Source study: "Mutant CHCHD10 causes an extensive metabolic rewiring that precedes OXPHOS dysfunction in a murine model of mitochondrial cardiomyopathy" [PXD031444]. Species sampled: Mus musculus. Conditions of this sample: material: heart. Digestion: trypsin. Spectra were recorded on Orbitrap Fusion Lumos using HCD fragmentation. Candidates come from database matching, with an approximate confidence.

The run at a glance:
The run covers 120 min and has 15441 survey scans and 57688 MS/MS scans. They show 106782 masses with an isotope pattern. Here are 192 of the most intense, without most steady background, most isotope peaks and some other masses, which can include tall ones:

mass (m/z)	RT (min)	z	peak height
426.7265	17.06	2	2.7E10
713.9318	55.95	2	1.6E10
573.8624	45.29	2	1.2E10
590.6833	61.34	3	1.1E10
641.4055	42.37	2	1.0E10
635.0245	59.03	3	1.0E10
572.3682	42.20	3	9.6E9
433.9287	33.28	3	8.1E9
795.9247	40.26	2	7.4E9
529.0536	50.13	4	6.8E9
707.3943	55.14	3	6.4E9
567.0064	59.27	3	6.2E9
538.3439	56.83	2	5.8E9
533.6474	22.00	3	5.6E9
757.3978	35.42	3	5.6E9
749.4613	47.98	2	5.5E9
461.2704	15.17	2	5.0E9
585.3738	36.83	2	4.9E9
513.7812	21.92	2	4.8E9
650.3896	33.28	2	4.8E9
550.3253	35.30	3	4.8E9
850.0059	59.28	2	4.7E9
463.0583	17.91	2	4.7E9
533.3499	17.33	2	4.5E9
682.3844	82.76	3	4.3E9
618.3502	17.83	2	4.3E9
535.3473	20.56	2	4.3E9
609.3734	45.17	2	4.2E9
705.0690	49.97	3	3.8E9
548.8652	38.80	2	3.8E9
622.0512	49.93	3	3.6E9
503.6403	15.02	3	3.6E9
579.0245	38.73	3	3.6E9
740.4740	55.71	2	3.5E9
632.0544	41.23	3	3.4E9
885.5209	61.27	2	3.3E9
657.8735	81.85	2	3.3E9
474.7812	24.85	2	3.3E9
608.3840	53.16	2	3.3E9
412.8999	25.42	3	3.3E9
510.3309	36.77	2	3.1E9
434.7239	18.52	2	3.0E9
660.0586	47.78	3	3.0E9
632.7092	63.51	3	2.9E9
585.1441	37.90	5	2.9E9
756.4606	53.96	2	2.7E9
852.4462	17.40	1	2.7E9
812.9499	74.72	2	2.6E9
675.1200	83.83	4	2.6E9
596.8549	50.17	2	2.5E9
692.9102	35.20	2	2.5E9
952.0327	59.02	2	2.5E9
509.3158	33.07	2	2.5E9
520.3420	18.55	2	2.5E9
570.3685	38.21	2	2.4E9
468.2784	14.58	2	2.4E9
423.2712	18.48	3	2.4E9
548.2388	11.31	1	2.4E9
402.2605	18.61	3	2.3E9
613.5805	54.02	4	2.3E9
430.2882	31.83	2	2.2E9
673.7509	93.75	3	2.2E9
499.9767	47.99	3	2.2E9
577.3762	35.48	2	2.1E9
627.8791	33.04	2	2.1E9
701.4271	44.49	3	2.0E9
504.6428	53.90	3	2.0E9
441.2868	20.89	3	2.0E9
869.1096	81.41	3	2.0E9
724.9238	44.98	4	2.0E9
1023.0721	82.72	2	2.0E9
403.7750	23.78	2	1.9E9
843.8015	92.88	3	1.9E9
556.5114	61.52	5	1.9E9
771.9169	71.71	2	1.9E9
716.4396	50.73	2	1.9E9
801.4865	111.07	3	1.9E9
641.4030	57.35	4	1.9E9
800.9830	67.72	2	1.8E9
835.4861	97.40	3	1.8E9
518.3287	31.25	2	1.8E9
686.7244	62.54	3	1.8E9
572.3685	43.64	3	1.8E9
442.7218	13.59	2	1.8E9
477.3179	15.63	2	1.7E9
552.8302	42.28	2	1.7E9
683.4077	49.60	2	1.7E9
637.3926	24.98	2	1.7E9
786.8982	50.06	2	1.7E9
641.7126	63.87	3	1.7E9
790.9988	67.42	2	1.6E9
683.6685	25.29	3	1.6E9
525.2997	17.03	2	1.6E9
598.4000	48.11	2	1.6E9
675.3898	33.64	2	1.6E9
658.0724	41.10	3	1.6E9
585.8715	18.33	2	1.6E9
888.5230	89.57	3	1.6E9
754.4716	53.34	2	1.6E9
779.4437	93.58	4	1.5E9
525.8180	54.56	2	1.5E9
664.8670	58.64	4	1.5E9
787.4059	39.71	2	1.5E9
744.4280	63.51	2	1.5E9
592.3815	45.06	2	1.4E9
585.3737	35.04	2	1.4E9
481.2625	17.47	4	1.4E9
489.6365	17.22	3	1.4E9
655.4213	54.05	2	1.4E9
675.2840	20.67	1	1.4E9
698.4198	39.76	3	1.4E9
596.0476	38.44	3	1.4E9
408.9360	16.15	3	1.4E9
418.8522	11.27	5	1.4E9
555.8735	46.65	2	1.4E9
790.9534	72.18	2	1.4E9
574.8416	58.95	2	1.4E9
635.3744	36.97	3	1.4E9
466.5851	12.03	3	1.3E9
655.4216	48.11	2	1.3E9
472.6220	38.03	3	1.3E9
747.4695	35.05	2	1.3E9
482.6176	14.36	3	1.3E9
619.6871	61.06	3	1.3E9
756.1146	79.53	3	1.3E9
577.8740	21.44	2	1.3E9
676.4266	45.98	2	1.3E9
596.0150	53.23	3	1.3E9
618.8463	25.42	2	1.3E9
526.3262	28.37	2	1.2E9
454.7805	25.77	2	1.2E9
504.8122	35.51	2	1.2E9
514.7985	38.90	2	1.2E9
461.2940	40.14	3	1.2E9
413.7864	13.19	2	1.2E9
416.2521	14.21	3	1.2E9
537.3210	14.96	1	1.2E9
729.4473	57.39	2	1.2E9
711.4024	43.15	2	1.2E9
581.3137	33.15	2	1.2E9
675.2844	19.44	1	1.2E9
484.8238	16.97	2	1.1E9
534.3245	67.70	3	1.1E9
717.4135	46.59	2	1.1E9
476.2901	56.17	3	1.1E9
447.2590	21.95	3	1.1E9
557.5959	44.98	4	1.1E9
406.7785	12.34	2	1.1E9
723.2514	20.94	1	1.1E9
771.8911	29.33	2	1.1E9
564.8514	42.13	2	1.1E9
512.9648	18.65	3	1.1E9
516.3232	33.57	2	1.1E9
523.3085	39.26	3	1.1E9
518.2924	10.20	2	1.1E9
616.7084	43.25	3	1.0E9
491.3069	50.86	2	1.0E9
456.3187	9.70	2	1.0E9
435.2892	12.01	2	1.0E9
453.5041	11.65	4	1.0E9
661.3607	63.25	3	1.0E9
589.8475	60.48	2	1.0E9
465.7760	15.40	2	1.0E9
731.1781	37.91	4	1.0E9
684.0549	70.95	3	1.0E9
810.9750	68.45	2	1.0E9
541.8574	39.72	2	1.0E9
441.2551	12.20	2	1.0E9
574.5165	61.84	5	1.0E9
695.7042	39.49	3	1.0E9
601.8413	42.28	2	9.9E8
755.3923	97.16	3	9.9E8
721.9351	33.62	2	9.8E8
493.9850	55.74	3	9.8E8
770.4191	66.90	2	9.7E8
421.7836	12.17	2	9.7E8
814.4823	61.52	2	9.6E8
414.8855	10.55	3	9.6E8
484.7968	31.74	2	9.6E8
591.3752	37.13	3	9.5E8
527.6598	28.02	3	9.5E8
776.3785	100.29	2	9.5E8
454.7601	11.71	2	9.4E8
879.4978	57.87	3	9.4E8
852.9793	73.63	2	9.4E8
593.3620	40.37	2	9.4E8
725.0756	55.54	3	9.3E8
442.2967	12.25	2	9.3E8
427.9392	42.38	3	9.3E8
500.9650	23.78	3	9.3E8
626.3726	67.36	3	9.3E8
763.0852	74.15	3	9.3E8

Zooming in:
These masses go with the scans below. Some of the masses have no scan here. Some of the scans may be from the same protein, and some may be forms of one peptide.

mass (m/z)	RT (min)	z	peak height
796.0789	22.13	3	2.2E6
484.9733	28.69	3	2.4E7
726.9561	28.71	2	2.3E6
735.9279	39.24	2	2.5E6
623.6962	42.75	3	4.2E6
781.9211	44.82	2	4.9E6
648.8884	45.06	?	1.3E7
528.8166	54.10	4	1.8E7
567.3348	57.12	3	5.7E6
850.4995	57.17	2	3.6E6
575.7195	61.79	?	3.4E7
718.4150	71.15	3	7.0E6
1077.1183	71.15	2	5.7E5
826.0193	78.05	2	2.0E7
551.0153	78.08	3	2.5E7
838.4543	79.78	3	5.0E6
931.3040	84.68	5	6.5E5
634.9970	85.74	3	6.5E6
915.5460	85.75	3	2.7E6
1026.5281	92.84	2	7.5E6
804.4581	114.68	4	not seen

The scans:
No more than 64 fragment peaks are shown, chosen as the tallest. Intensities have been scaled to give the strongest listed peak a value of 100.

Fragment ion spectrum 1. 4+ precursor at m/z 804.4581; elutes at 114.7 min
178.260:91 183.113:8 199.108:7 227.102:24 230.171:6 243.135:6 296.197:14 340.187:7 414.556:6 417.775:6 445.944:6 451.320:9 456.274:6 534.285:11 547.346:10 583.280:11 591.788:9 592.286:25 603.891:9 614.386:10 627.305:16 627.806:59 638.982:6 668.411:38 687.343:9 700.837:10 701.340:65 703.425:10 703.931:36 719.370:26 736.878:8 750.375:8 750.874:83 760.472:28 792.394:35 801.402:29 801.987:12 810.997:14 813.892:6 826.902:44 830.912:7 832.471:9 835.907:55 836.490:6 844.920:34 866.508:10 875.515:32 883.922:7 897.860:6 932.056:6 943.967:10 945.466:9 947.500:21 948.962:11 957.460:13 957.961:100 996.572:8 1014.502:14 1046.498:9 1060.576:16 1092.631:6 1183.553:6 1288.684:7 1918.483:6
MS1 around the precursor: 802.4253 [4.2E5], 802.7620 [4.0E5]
Marked peaks: b4^2 at 547.346 | b5^2 at 603.891 | b6^2 at 668.411 | b7^2 at 703.931 | b8^2 at 760.472 | b9-H2O^2 at 801.987 | b9^2 at 810.997 | y7-CH4SO at 832.471 | b10-H2O^2 at 866.508 | b10^2 at 875.515 | b11^2 at 932.056 | y8-CH4SO at 947.500 | b12^2 at 996.572 | y9-CH4SO at 1060.576 | y11-CH4SO at 1288.684
Candidates:
#1 [+304.2071]-K[+304.2071]IENLEALTELEVLDISFNM[+15.9949]LR - highly likely, 90%

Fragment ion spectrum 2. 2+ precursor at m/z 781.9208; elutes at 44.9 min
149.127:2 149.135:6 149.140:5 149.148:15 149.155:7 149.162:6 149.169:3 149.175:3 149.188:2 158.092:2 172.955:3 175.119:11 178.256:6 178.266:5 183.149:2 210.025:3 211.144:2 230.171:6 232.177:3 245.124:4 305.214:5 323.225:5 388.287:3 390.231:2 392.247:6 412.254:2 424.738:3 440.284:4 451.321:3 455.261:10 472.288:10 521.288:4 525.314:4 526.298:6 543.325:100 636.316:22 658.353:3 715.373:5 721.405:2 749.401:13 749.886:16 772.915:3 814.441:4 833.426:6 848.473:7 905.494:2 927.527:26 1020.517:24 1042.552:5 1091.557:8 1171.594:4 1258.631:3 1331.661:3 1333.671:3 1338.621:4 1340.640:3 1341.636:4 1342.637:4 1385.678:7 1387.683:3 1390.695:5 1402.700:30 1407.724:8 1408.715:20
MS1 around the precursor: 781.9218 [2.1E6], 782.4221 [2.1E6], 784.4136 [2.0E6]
Marked peaks: y1-NH3 at 158.092 | y1 at 175.119 | int. PL-CO at 183.149 | int. PL at 211.144 | y2-NH3 at 245.124 | intact tag at 305.214 | b1 at 392.247 | y4-NH3 at 455.261 | y4 at 472.288 | b2 at 521.288 | y5-H2O at 525.314 | y5-NH3 at 526.298 | y5 at 543.325 | b3 at 636.316 | y6 at 658.353 | y7 at 715.373 | a4 at 721.405 | b4 at 749.401 | precursor-H2O^2 at 772.915 | y8 at 814.441 | b5 at 848.473 | b6 at 905.494 | y9 at 927.527 | b7 at 1020.517 | y10 at 1042.552 | b8 at 1091.557 | y11 at 1171.594
Candidates:
#1 [+304.2071]-SEDIVGDAPLSR - almost certain, 99%

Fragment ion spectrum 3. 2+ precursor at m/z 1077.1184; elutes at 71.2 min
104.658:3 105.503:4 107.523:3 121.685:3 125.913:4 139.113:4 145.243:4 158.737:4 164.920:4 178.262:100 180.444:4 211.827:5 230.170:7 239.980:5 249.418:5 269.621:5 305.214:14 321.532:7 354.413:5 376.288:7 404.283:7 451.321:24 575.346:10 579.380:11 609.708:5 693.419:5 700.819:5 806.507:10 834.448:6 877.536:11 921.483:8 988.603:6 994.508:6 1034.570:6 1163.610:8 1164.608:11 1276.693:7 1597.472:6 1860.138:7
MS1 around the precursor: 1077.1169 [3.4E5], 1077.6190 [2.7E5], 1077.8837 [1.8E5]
Marked peaks: intact tag at 305.214 | a1 at 376.288 | b1 at 404.283 | y1 at 451.321 | b3 at 575.346 | y2 at 579.380 | y4 at 806.507 | b5 at 834.448 | b6 at 921.483 | b7 at 1034.570 | b8 at 1163.610 | b9 at 1276.693
Candidates:
#1 [+304.2071]-VGNVC[+57.0215]SLEIANIQK[+304.2071] - almost certain, 99%

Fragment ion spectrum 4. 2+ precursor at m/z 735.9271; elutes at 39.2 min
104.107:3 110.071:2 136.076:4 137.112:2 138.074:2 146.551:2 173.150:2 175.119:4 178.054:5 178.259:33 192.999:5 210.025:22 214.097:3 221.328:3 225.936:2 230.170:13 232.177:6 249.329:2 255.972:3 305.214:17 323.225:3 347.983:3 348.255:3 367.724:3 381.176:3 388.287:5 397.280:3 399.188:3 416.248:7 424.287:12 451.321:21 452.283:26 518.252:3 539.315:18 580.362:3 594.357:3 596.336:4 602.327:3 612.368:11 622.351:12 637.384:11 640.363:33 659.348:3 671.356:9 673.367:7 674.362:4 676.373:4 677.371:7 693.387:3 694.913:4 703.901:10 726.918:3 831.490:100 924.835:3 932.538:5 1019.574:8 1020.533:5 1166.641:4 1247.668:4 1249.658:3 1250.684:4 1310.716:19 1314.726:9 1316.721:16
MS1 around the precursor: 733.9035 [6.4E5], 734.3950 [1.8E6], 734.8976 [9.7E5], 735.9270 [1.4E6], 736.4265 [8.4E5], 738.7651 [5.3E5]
Marked peaks: intact tag at 305.214 | y4^2 at 367.724 | int. PPGE at 381.176 | y5^2 at 416.248 | a1 at 424.287 | y1 at 451.321 | b1 at 452.283 | b2 at 539.315 | y2 at 580.362 | a3 at 612.368 | b3-H2O at 622.351 | y3 at 637.384 | b3 at 640.363 | precursor-H2O^2 at 726.918 | y5 at 831.490 | y6 at 932.538 | y7 at 1019.574 | b7 at 1020.533
Candidates:
#1 [+304.2071]-FSTPPGEK[+304.2071] - almost certain, 99%

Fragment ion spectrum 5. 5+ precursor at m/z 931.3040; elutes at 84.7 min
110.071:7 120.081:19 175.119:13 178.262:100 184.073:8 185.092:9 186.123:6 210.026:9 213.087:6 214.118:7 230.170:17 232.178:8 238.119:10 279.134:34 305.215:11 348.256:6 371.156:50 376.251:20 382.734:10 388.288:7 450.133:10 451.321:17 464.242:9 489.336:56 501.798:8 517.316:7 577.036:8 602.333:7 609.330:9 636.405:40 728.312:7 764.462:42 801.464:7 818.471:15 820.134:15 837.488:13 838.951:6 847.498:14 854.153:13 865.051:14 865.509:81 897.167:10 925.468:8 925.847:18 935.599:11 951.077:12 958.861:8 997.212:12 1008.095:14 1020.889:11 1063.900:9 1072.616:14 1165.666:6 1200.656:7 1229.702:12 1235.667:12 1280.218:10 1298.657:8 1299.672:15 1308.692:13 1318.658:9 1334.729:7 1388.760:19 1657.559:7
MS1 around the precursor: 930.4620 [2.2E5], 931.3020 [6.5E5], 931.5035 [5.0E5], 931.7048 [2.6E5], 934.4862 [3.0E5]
Marked peaks: immonium F at 120.081 | y1 at 175.119 | int. PS at 185.092 | int. NV-CO at 186.123 | int. NV at 214.118 | intact tag at 305.215 | a1 at 348.256 | int. PSAD at 371.156 | b1 at 376.251 | b2 at 489.336 | y9^3 at 577.036 | b3 at 636.405 | b4 at 764.462 | y17^3 at 820.134 | b5-H2O at 847.498 | y9^2 at 865.051 | b5 at 865.509 | y20^3 at 925.847 | y5 at 935.599 | y11^2 at 951.077 | y21^3 at 958.861 | y12^2 at 1008.095 | y13^2 at 1072.616 | y15^2 at 1165.666 | y17^2 at 1229.702 | b9 at 1235.667 | y18^2 at 1280.218 | b10 at 1334.729
Candidates:
#1 [+304.2071]-ALFQTPSADVEEANVSETGASVENGDK[+304.2071]TFISQLK[+304.2071]R selected as M+1 - highly likely, 95%

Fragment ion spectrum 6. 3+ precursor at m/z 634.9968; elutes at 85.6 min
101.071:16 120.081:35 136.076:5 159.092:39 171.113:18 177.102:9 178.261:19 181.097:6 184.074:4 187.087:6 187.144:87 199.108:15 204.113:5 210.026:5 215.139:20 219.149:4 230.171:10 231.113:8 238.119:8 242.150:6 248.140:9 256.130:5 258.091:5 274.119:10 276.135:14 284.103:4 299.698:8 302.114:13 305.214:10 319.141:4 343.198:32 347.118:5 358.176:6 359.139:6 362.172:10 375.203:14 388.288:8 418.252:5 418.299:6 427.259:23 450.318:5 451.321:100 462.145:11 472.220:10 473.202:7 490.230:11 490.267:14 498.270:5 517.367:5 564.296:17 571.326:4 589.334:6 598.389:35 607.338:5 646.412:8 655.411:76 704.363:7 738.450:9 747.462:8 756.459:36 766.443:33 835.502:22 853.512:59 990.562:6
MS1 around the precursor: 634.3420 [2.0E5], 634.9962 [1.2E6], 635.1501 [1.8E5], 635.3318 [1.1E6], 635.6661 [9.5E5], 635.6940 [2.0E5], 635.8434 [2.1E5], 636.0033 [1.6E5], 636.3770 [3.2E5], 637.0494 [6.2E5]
Marked peaks: no ion series assigned
Candidates: no peptide assigned

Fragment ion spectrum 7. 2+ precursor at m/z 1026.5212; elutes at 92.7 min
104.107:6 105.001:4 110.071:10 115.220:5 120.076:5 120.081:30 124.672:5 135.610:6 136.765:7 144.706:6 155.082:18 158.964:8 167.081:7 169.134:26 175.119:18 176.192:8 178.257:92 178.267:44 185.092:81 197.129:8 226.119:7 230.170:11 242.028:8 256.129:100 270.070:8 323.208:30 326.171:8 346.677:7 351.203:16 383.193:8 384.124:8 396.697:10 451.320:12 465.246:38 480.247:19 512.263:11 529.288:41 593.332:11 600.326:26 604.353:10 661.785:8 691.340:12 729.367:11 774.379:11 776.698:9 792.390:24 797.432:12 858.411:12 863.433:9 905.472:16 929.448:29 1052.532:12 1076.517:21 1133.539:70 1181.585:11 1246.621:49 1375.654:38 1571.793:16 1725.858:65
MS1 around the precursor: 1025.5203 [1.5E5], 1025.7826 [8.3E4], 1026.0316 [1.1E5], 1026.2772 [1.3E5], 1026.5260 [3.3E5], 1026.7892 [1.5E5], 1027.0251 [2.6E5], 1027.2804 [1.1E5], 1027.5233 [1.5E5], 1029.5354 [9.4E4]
Marked peaks: immonium F at 120.081 | int. PG at 155.082 | b2-H2O at 167.081 | int. PV-CO at 169.134 | y1 at 175.119 | b2 at 185.092 | int. PV at 197.129 | int. APG at 226.119 | b3 at 256.129 | int. PVE at 326.171 | int. PGPV at 351.203 | int. GPVE at 383.193 | int. PGPVE at 480.247 | y4-NH3 at 512.263 | y4 at 529.288 | int. PGPVEL at 593.332 | y5 at 600.326 | y6 at 729.367 | y7 at 858.411 | y16^2 at 863.433 | y8 at 929.448 | y9 at 1076.517 | y10 at 1133.539 | y11 at 1246.621 | y12 at 1375.654 | y14 at 1571.793 | y16 at 1725.858
Candidates:
#1 [+42.0106]-AAAAPGPVELGFAEEAPAWR - highly likely, 90%

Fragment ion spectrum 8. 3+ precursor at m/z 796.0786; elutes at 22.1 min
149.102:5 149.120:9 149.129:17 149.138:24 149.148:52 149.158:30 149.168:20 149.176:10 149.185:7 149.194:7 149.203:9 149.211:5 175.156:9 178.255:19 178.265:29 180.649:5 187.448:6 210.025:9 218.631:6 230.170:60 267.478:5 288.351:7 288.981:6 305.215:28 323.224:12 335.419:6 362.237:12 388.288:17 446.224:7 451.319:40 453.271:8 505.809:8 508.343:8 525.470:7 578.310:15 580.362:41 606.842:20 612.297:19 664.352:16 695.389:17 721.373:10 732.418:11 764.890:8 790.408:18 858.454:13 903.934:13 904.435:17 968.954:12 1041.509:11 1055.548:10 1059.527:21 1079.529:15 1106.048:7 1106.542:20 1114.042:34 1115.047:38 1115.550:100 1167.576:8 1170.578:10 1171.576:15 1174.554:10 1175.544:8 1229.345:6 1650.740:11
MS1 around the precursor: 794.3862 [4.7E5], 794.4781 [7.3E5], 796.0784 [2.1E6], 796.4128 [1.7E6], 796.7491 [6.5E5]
Marked peaks: intact tag at 305.215 | b1 at 362.237 | y1 at 451.319 | b4^2 at 505.809 | b3 at 578.310 | y2 at 580.362 | b6^2 at 606.842 | b7^2 at 664.352 | y3 at 695.389 | b8^2 at 721.373 | b9^2 at 764.890 | precursor-NH3^3 at 790.408 | y4 at 858.454 | b11^2 at 903.934 | b11^2 isotope at 904.435 | y6-H2O at 1041.509 | y6 at 1059.527 | y7 at 1174.554
Candidates:
#1 [+304.2071]-GSEK[+304.2071]SDDNSYDEK[+304.2071] - almost certain, 99%

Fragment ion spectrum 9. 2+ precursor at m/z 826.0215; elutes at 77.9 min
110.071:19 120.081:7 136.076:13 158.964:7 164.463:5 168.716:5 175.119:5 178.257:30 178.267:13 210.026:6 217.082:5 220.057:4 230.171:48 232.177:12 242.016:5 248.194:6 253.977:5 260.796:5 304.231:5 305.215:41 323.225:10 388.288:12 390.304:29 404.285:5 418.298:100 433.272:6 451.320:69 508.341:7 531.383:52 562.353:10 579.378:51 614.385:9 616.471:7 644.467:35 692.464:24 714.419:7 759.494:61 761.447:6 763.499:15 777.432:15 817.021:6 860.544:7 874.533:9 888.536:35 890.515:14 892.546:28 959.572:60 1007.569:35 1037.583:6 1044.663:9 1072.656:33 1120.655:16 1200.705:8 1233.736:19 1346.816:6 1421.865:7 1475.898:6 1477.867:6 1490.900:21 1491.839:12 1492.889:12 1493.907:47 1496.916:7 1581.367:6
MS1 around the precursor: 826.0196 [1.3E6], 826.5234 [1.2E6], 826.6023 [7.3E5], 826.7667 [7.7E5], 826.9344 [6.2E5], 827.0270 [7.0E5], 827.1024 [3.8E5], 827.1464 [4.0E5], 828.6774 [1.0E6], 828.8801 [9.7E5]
Marked peaks: intact tag at 305.215 | a1 at 390.304 | b1 at 418.298 | y1 at 451.320 | b2 at 531.383 | y2-NH3 at 562.353 | y2 at 579.378 | a3 at 616.471 | b3 at 644.467 | y3 at 692.464 | b4 at 759.494 | y4 at 763.499 | a5 at 860.544 | y5-H2O at 874.533 | b5 at 888.536 | y5 at 892.546 | b6 at 959.572 | y6 at 1007.569 | a7 at 1044.663 | b7 at 1072.656 | y7 at 1120.655 | b8 at 1200.705 | y8 at 1233.736
Candidates:
#1 [+304.2071]-LLIDEAIQK[+304.2071] - almost certain, 99%

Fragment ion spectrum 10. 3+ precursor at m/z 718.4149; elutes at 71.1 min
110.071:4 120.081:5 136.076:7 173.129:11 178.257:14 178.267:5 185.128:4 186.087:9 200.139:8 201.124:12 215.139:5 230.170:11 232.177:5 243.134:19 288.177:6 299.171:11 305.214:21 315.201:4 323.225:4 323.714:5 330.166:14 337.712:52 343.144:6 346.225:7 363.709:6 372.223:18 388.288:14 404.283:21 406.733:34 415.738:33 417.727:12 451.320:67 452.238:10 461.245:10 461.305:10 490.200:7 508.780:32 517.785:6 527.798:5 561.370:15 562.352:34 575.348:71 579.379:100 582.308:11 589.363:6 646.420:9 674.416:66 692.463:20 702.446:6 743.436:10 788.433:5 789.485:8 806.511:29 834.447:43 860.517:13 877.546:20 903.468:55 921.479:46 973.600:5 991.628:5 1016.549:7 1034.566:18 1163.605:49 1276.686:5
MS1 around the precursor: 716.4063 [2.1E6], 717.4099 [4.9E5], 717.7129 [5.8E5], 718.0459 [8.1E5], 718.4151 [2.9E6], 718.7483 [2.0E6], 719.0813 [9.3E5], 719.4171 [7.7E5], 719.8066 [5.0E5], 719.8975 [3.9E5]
The same neutral mass as scan 3, in a different charge state and at about the same time. Recurring here: scan 3's b5, b6, b7, b8, b9, y1, y2 and y4.
Marked peaks: int. SL-CO at 173.129 | int. IA at 185.128 | int. AN at 186.087 | int. SL at 201.124 | int. LE-CO at 215.139 | int. LE at 243.134 | int. IAN at 299.171 | intact tag at 305.214 | int. SLE at 330.166 | b1 at 404.283 | y1 at 451.320 | b2 at 461.305 | int. C[+57.0215]SLE at 490.200 | y2-H2O at 561.370 | y2-NH3 at 562.352 | b3 at 575.348 | y2 at 579.379 | a4 at 646.420 | b4 at 674.416 | y3 at 692.463 | y4-NH3 at 789.485 | y4 at 806.511 | b5 at 834.447 | y5-NH3 at 860.517 | y5 at 877.546 | b6-H2O at 903.468 | b6 at 921.479 | y6-NH3 at 973.600 | b7-H2O at 1016.549 | b7 at 1034.566 | b8 at 1163.605 | b9 at 1276.686
Candidates:
#1 [+304.2071]-VGNVC[+57.0215]SLEIANIQK[+304.2071] - almost certain, 99%

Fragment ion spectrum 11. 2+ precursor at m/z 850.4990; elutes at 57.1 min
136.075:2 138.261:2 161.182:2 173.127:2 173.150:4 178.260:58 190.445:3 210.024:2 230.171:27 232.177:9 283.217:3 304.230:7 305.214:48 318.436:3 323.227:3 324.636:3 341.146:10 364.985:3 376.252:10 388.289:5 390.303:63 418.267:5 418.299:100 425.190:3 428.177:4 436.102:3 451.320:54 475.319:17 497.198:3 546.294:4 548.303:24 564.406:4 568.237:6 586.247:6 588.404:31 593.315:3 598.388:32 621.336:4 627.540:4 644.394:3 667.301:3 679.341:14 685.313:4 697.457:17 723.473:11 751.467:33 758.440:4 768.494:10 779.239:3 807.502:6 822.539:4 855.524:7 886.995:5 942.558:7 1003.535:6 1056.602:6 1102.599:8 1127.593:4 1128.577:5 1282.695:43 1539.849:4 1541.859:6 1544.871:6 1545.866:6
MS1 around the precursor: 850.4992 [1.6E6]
Marked peaks: intact tag at 305.214 | int. PEN at 341.146 | a1 at 390.303 | b1 at 418.299 | int. PENS at 428.177 | y1 at 451.320 | int. PENSSA at 586.247 | y2 at 598.388 | b3 at 644.394 | y3 at 697.457 | y4-NH3 at 751.467 | b4 at 758.440 | y4 at 768.494 | y5 at 855.524 | y6 at 942.558 | b7 at 1003.535 | y7 at 1056.602 | b8 at 1102.599 | y9 at 1282.695
Candidates:
#1 [+304.2071]-IPENSSAVFK[+304.2071] - almost certain, 99%

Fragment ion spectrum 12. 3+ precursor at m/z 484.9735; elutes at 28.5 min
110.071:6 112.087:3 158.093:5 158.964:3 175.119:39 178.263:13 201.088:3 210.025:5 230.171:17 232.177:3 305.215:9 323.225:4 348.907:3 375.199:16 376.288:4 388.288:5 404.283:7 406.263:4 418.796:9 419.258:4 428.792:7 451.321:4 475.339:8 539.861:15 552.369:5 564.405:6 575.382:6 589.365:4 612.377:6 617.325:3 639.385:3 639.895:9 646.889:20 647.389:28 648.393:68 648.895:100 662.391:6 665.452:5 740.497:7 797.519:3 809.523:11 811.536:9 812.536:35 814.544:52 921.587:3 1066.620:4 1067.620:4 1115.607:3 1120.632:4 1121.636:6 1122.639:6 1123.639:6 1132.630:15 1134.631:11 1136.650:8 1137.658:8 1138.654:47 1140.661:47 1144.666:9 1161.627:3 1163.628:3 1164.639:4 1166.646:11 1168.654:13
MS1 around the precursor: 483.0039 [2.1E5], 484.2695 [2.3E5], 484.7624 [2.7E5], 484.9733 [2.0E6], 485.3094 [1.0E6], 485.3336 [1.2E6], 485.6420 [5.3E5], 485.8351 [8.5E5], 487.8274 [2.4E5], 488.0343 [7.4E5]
Marked peaks: immonium R-NH3 at 112.087 | y1-NH3 at 158.093 | y1 at 175.119 | intact tag at 305.215 | y3 at 375.199 | a1 at 376.288 | b1 at 404.283 | b2^2 at 418.796 | b3^2 at 475.339 | b4^2 at 539.861 | b5^2 at 575.382 | y5 at 617.325 | b6^2 at 639.895
Candidates:
#1 [+304.2071]-VK[+304.2071]LEAER - almost certain, 98%

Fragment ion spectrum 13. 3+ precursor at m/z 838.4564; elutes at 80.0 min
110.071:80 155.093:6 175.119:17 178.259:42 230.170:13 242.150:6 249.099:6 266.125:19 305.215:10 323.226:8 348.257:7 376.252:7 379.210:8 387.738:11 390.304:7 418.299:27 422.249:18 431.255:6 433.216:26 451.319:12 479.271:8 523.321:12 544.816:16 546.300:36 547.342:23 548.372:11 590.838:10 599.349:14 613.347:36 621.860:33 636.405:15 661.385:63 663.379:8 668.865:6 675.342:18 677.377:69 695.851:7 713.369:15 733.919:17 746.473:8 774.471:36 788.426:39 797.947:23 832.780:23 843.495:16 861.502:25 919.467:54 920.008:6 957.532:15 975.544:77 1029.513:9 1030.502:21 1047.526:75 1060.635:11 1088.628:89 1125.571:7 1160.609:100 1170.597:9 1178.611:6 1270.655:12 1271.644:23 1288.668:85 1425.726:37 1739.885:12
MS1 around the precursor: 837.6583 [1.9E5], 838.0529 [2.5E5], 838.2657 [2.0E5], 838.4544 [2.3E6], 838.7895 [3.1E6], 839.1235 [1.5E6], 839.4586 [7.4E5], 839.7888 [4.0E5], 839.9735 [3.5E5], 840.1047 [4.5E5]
Marked peaks: immonium H at 110.071 | y1 at 175.119 | int. QL at 242.150 | int. HQ at 266.125 | intact tag at 305.215 | int. LHQ at 379.210 | a1 at 390.304 | b1 at 418.299 | y4 at 433.216 | y5 at 546.300 | b2 at 547.342 | b8^2 at 613.347 | b3 at 661.385 | b9-NH3^2 at 668.865 | y6 at 675.342 | b9^2 at 677.377 | y12^2 at 713.369 | b10^2 at 733.919 | a4 at 746.473 | b4 at 774.471 | y7 at 788.426 | b11^2 at 797.947 | precursor-NH3^3 at 832.780 | b5-H2O at 843.495 | b5 at 861.502 | y8 at 919.467 | b13^2 at 920.008 | b6-H2O at 957.532 | b6 at 975.544 | y9-H2O at 1029.513 | y9-NH3 at 1030.502 | y9 at 1047.526 | a7 at 1060.635 | b7 at 1088.628 | y10 at 1160.609 | y11-H2O at 1270.655 | y11-NH3 at 1271.644 | y11 at 1288.668 | y12 at 1425.726 | y15 at 1739.885
Candidates:
#1 [+304.2071]-IENISNLHQLQMLELGSNR - almost certain, 99%

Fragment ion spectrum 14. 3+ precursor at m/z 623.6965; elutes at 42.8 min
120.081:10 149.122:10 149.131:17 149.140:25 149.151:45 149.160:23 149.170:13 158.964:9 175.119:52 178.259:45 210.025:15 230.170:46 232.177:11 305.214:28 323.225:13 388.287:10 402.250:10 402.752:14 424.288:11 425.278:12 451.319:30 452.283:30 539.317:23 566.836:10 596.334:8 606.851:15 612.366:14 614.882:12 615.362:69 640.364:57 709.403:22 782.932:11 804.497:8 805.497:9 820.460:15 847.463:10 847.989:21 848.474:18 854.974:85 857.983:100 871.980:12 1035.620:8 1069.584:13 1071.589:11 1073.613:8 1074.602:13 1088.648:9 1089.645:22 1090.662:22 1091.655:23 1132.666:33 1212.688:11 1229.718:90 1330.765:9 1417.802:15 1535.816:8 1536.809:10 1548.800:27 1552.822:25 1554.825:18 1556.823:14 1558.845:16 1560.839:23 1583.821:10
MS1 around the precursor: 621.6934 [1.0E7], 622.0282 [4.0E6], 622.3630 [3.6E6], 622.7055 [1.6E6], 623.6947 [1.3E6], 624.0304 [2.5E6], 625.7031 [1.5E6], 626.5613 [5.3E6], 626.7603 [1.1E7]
Compared with scan 4, the neutral mass is about 398.23 Da heavier. Recurring here: that scan's b1, b2 and b3. Moved by the same mass, divided by the ion's charge: that scan's y3 to 1035.620 (y6 here), y4^2 to 566.836 (y7^2 here), y5 to 1229.718 (y8 here), y5^2 to 615.362 (y8^2 here), y6 to 1330.765 (y9 here).
Marked peaks: immonium F at 120.081 | y1 at 175.119 | intact tag at 305.214 | a1 at 424.288 | y4^2 at 425.278 | b1 at 452.283 | b2 at 539.317 | y7^2 at 566.836 | y8-NH3^2 at 606.851 | a3 at 612.366 | y8^2 at 615.362 | b3 at 640.364 | y10^2 at 709.403 | b10^2 at 847.989 | y6 at 1035.620 | y7 at 1132.666 | y8-NH3 at 1212.688 | y8 at 1229.718 | y9 at 1330.765 | y10 at 1417.802
Candidates:
#1 [+304.2071]-FSTPPGEK[+304.2071]LER - almost certain, 99%

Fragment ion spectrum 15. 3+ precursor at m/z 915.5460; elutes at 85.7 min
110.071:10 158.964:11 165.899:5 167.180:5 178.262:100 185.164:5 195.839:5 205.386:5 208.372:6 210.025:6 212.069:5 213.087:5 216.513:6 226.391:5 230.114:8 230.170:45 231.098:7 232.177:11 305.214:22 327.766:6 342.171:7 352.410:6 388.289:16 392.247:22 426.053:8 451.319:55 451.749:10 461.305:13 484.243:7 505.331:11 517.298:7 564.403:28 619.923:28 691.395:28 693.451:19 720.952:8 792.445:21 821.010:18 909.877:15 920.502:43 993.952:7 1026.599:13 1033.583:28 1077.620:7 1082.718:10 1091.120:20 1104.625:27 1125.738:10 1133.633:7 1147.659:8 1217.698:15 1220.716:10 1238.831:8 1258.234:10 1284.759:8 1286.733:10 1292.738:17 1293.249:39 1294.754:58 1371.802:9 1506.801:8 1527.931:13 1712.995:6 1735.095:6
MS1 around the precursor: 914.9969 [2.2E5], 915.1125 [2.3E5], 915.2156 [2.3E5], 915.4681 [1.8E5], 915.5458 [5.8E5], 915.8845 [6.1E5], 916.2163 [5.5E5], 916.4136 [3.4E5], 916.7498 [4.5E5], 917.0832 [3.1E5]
Marked peaks: int. ET-H2O at 213.087 | int. TQ at 230.114 | int. ET at 231.098 | intact tag at 305.214 | b1 at 392.247 | y1 at 451.319 | b2 at 505.331 | y2 at 564.403 | y5^2 at 619.923 | b4 at 691.395 | y3 at 693.451 | y7^2 at 720.952 | b5 at 792.445 | y9^2 at 821.010 | precursor-NH3^3 at 909.877 | b6 at 920.502 | b14^2 at 1026.599 | b7 at 1033.583 | b15^2 at 1091.120 | b8 at 1104.625 | b16^2 at 1147.659 | b9 at 1217.698 | y5 at 1238.831 | b10-H2O at 1286.733 | b12 at 1506.801 | y8 at 1527.931
Candidates:
#1 [+304.2071]-SLGETQLALSSDLK[+304.2071]ELK[+304.2071] - almost certain, 99%

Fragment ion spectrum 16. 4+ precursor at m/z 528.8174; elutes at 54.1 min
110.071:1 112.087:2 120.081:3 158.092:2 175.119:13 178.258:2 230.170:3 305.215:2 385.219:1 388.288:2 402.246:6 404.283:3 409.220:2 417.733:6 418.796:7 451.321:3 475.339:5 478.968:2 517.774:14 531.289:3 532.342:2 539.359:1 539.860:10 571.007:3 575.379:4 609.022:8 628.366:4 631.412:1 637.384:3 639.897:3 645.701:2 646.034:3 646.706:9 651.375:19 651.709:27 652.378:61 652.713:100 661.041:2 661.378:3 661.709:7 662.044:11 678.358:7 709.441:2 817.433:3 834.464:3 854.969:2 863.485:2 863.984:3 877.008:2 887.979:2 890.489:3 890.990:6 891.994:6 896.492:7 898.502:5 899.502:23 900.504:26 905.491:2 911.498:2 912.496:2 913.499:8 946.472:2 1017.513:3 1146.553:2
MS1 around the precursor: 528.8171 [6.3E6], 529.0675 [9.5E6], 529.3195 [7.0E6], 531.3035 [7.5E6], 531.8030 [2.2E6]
Compared with scan 12, this peptide measures about 659.34 Da heavier. Shared peaks include that scan's b1, b2^2, b3^2, b4^2, b5^2, b6^2 and y1.
Marked peaks: immonium R-NH3 at 112.087 | immonium F at 120.081 | y1-NH3 at 158.092 | y1 at 175.119 | intact tag at 305.215 | y3-NH3 at 385.219 | y3 at 402.246 | b1 at 404.283 | y6-NH3^2 at 409.220 | y6^2 at 417.733 | b2^2 at 418.796 | b3^2 at 475.339 | b7^3 at 478.968 | y8^2 at 517.774 | y4 at 531.289 | b4^2 at 539.860 | b9^3 at 571.007 | b5^2 at 575.379 | b10^3 at 609.022 | b6^2 at 639.897 | y5 at 678.358 | b7-NH3^2 at 709.441 | y6-NH3 at 817.433 | y6 at 834.464 | y7-NH3 at 946.472 | y8-NH3 at 1017.513 | y9-NH3 at 1146.553
Candidates:
#1 [+304.2071]-VK[+304.2071]LEAERFENLR - almost certain, 99%

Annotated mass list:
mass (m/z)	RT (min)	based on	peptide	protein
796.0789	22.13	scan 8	[+304.2071]-GSEK[+304.2071]SDDNSYDEK[+304.2071]	Sars1
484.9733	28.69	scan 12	[+304.2071]-VK[+304.2071]LEAER	Sars1
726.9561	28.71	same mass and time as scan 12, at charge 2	[+304.2071]-VK[+304.2071]LEAER	Sars1
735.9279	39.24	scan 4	[+304.2071]-FSTPPGEK[+304.2071]	Ttn (or a close relative)
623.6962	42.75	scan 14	[+304.2071]-FSTPPGEK[+304.2071]LER	Ttn (or a close relative)
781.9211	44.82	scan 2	[+304.2071]-SEDIVGDAPLSR	Ttn
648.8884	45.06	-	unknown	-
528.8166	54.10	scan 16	[+304.2071]-VK[+304.2071]LEAERFENLR	Sars1
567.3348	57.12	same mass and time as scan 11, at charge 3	[+304.2071]-IPENSSAVFK[+304.2071]	Ttn (or a close relative)
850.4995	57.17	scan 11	[+304.2071]-IPENSSAVFK[+304.2071]	Ttn (or a close relative)
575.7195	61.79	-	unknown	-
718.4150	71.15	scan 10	[+304.2071]-VGNVC[+57.0215]SLEIANIQK[+304.2071]	Ttn (or a close relative)
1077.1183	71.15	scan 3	[+304.2071]-VGNVC[+57.0215]SLEIANIQK[+304.2071]	Ttn (or a close relative)
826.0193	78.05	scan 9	[+304.2071]-LLIDEAIQK[+304.2071]	Sars1
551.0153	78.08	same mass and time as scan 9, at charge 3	[+304.2071]-LLIDEAIQK[+304.2071]	Sars1
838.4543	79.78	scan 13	[+304.2071]-IENISNLHQLQMLELGSNR	Ppp1r7
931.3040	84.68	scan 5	[+304.2071]-ALFQTPSADVEEANVSETGASVENGDK[+304.2071]TFISQLK[+304.2071]R selected as M+1	Ttn
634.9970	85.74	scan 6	unknown	-
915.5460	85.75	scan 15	[+304.2071]-SLGETQLALSSDLK[+304.2071]ELK[+304.2071]	Ckap4
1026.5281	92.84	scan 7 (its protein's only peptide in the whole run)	[+42.0106]-AAAAPGPVELGFAEEAPAWR	Pdcd2 (rests on one peptide)
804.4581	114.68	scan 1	[+304.2071]-K[+304.2071]IENLEALTELEVLDISFNM[+15.9949]LR	Ppp1r7

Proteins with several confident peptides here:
- Scans 1 and 13: 2 peptides of Protein phosphatase 1 regulatory subunit 7 (Ppp1r7, Q3UM45). These scans cover residues 135-156 and 180-198 of its 361 residues.
- Scans 2, 3, 4, 5, 10, 11 and 14: 6 peptides of Isoform 3 of Titin (Ttn, A2ASS6-3). These scans cover residues 3693-3704, 4635-4669, 5010-5020, 5138-5151 and 5295-5304 of its 5508 residues. 4 of the peptides could also come from a close relative.
- Scans 8, 9, 12 and 16: 4 peptides of Serine--tRNA ligase, cytoplasmic (Sars1, P26638). These scans cover residues 108-116, 122-133 and 254-266 of its 512 residues.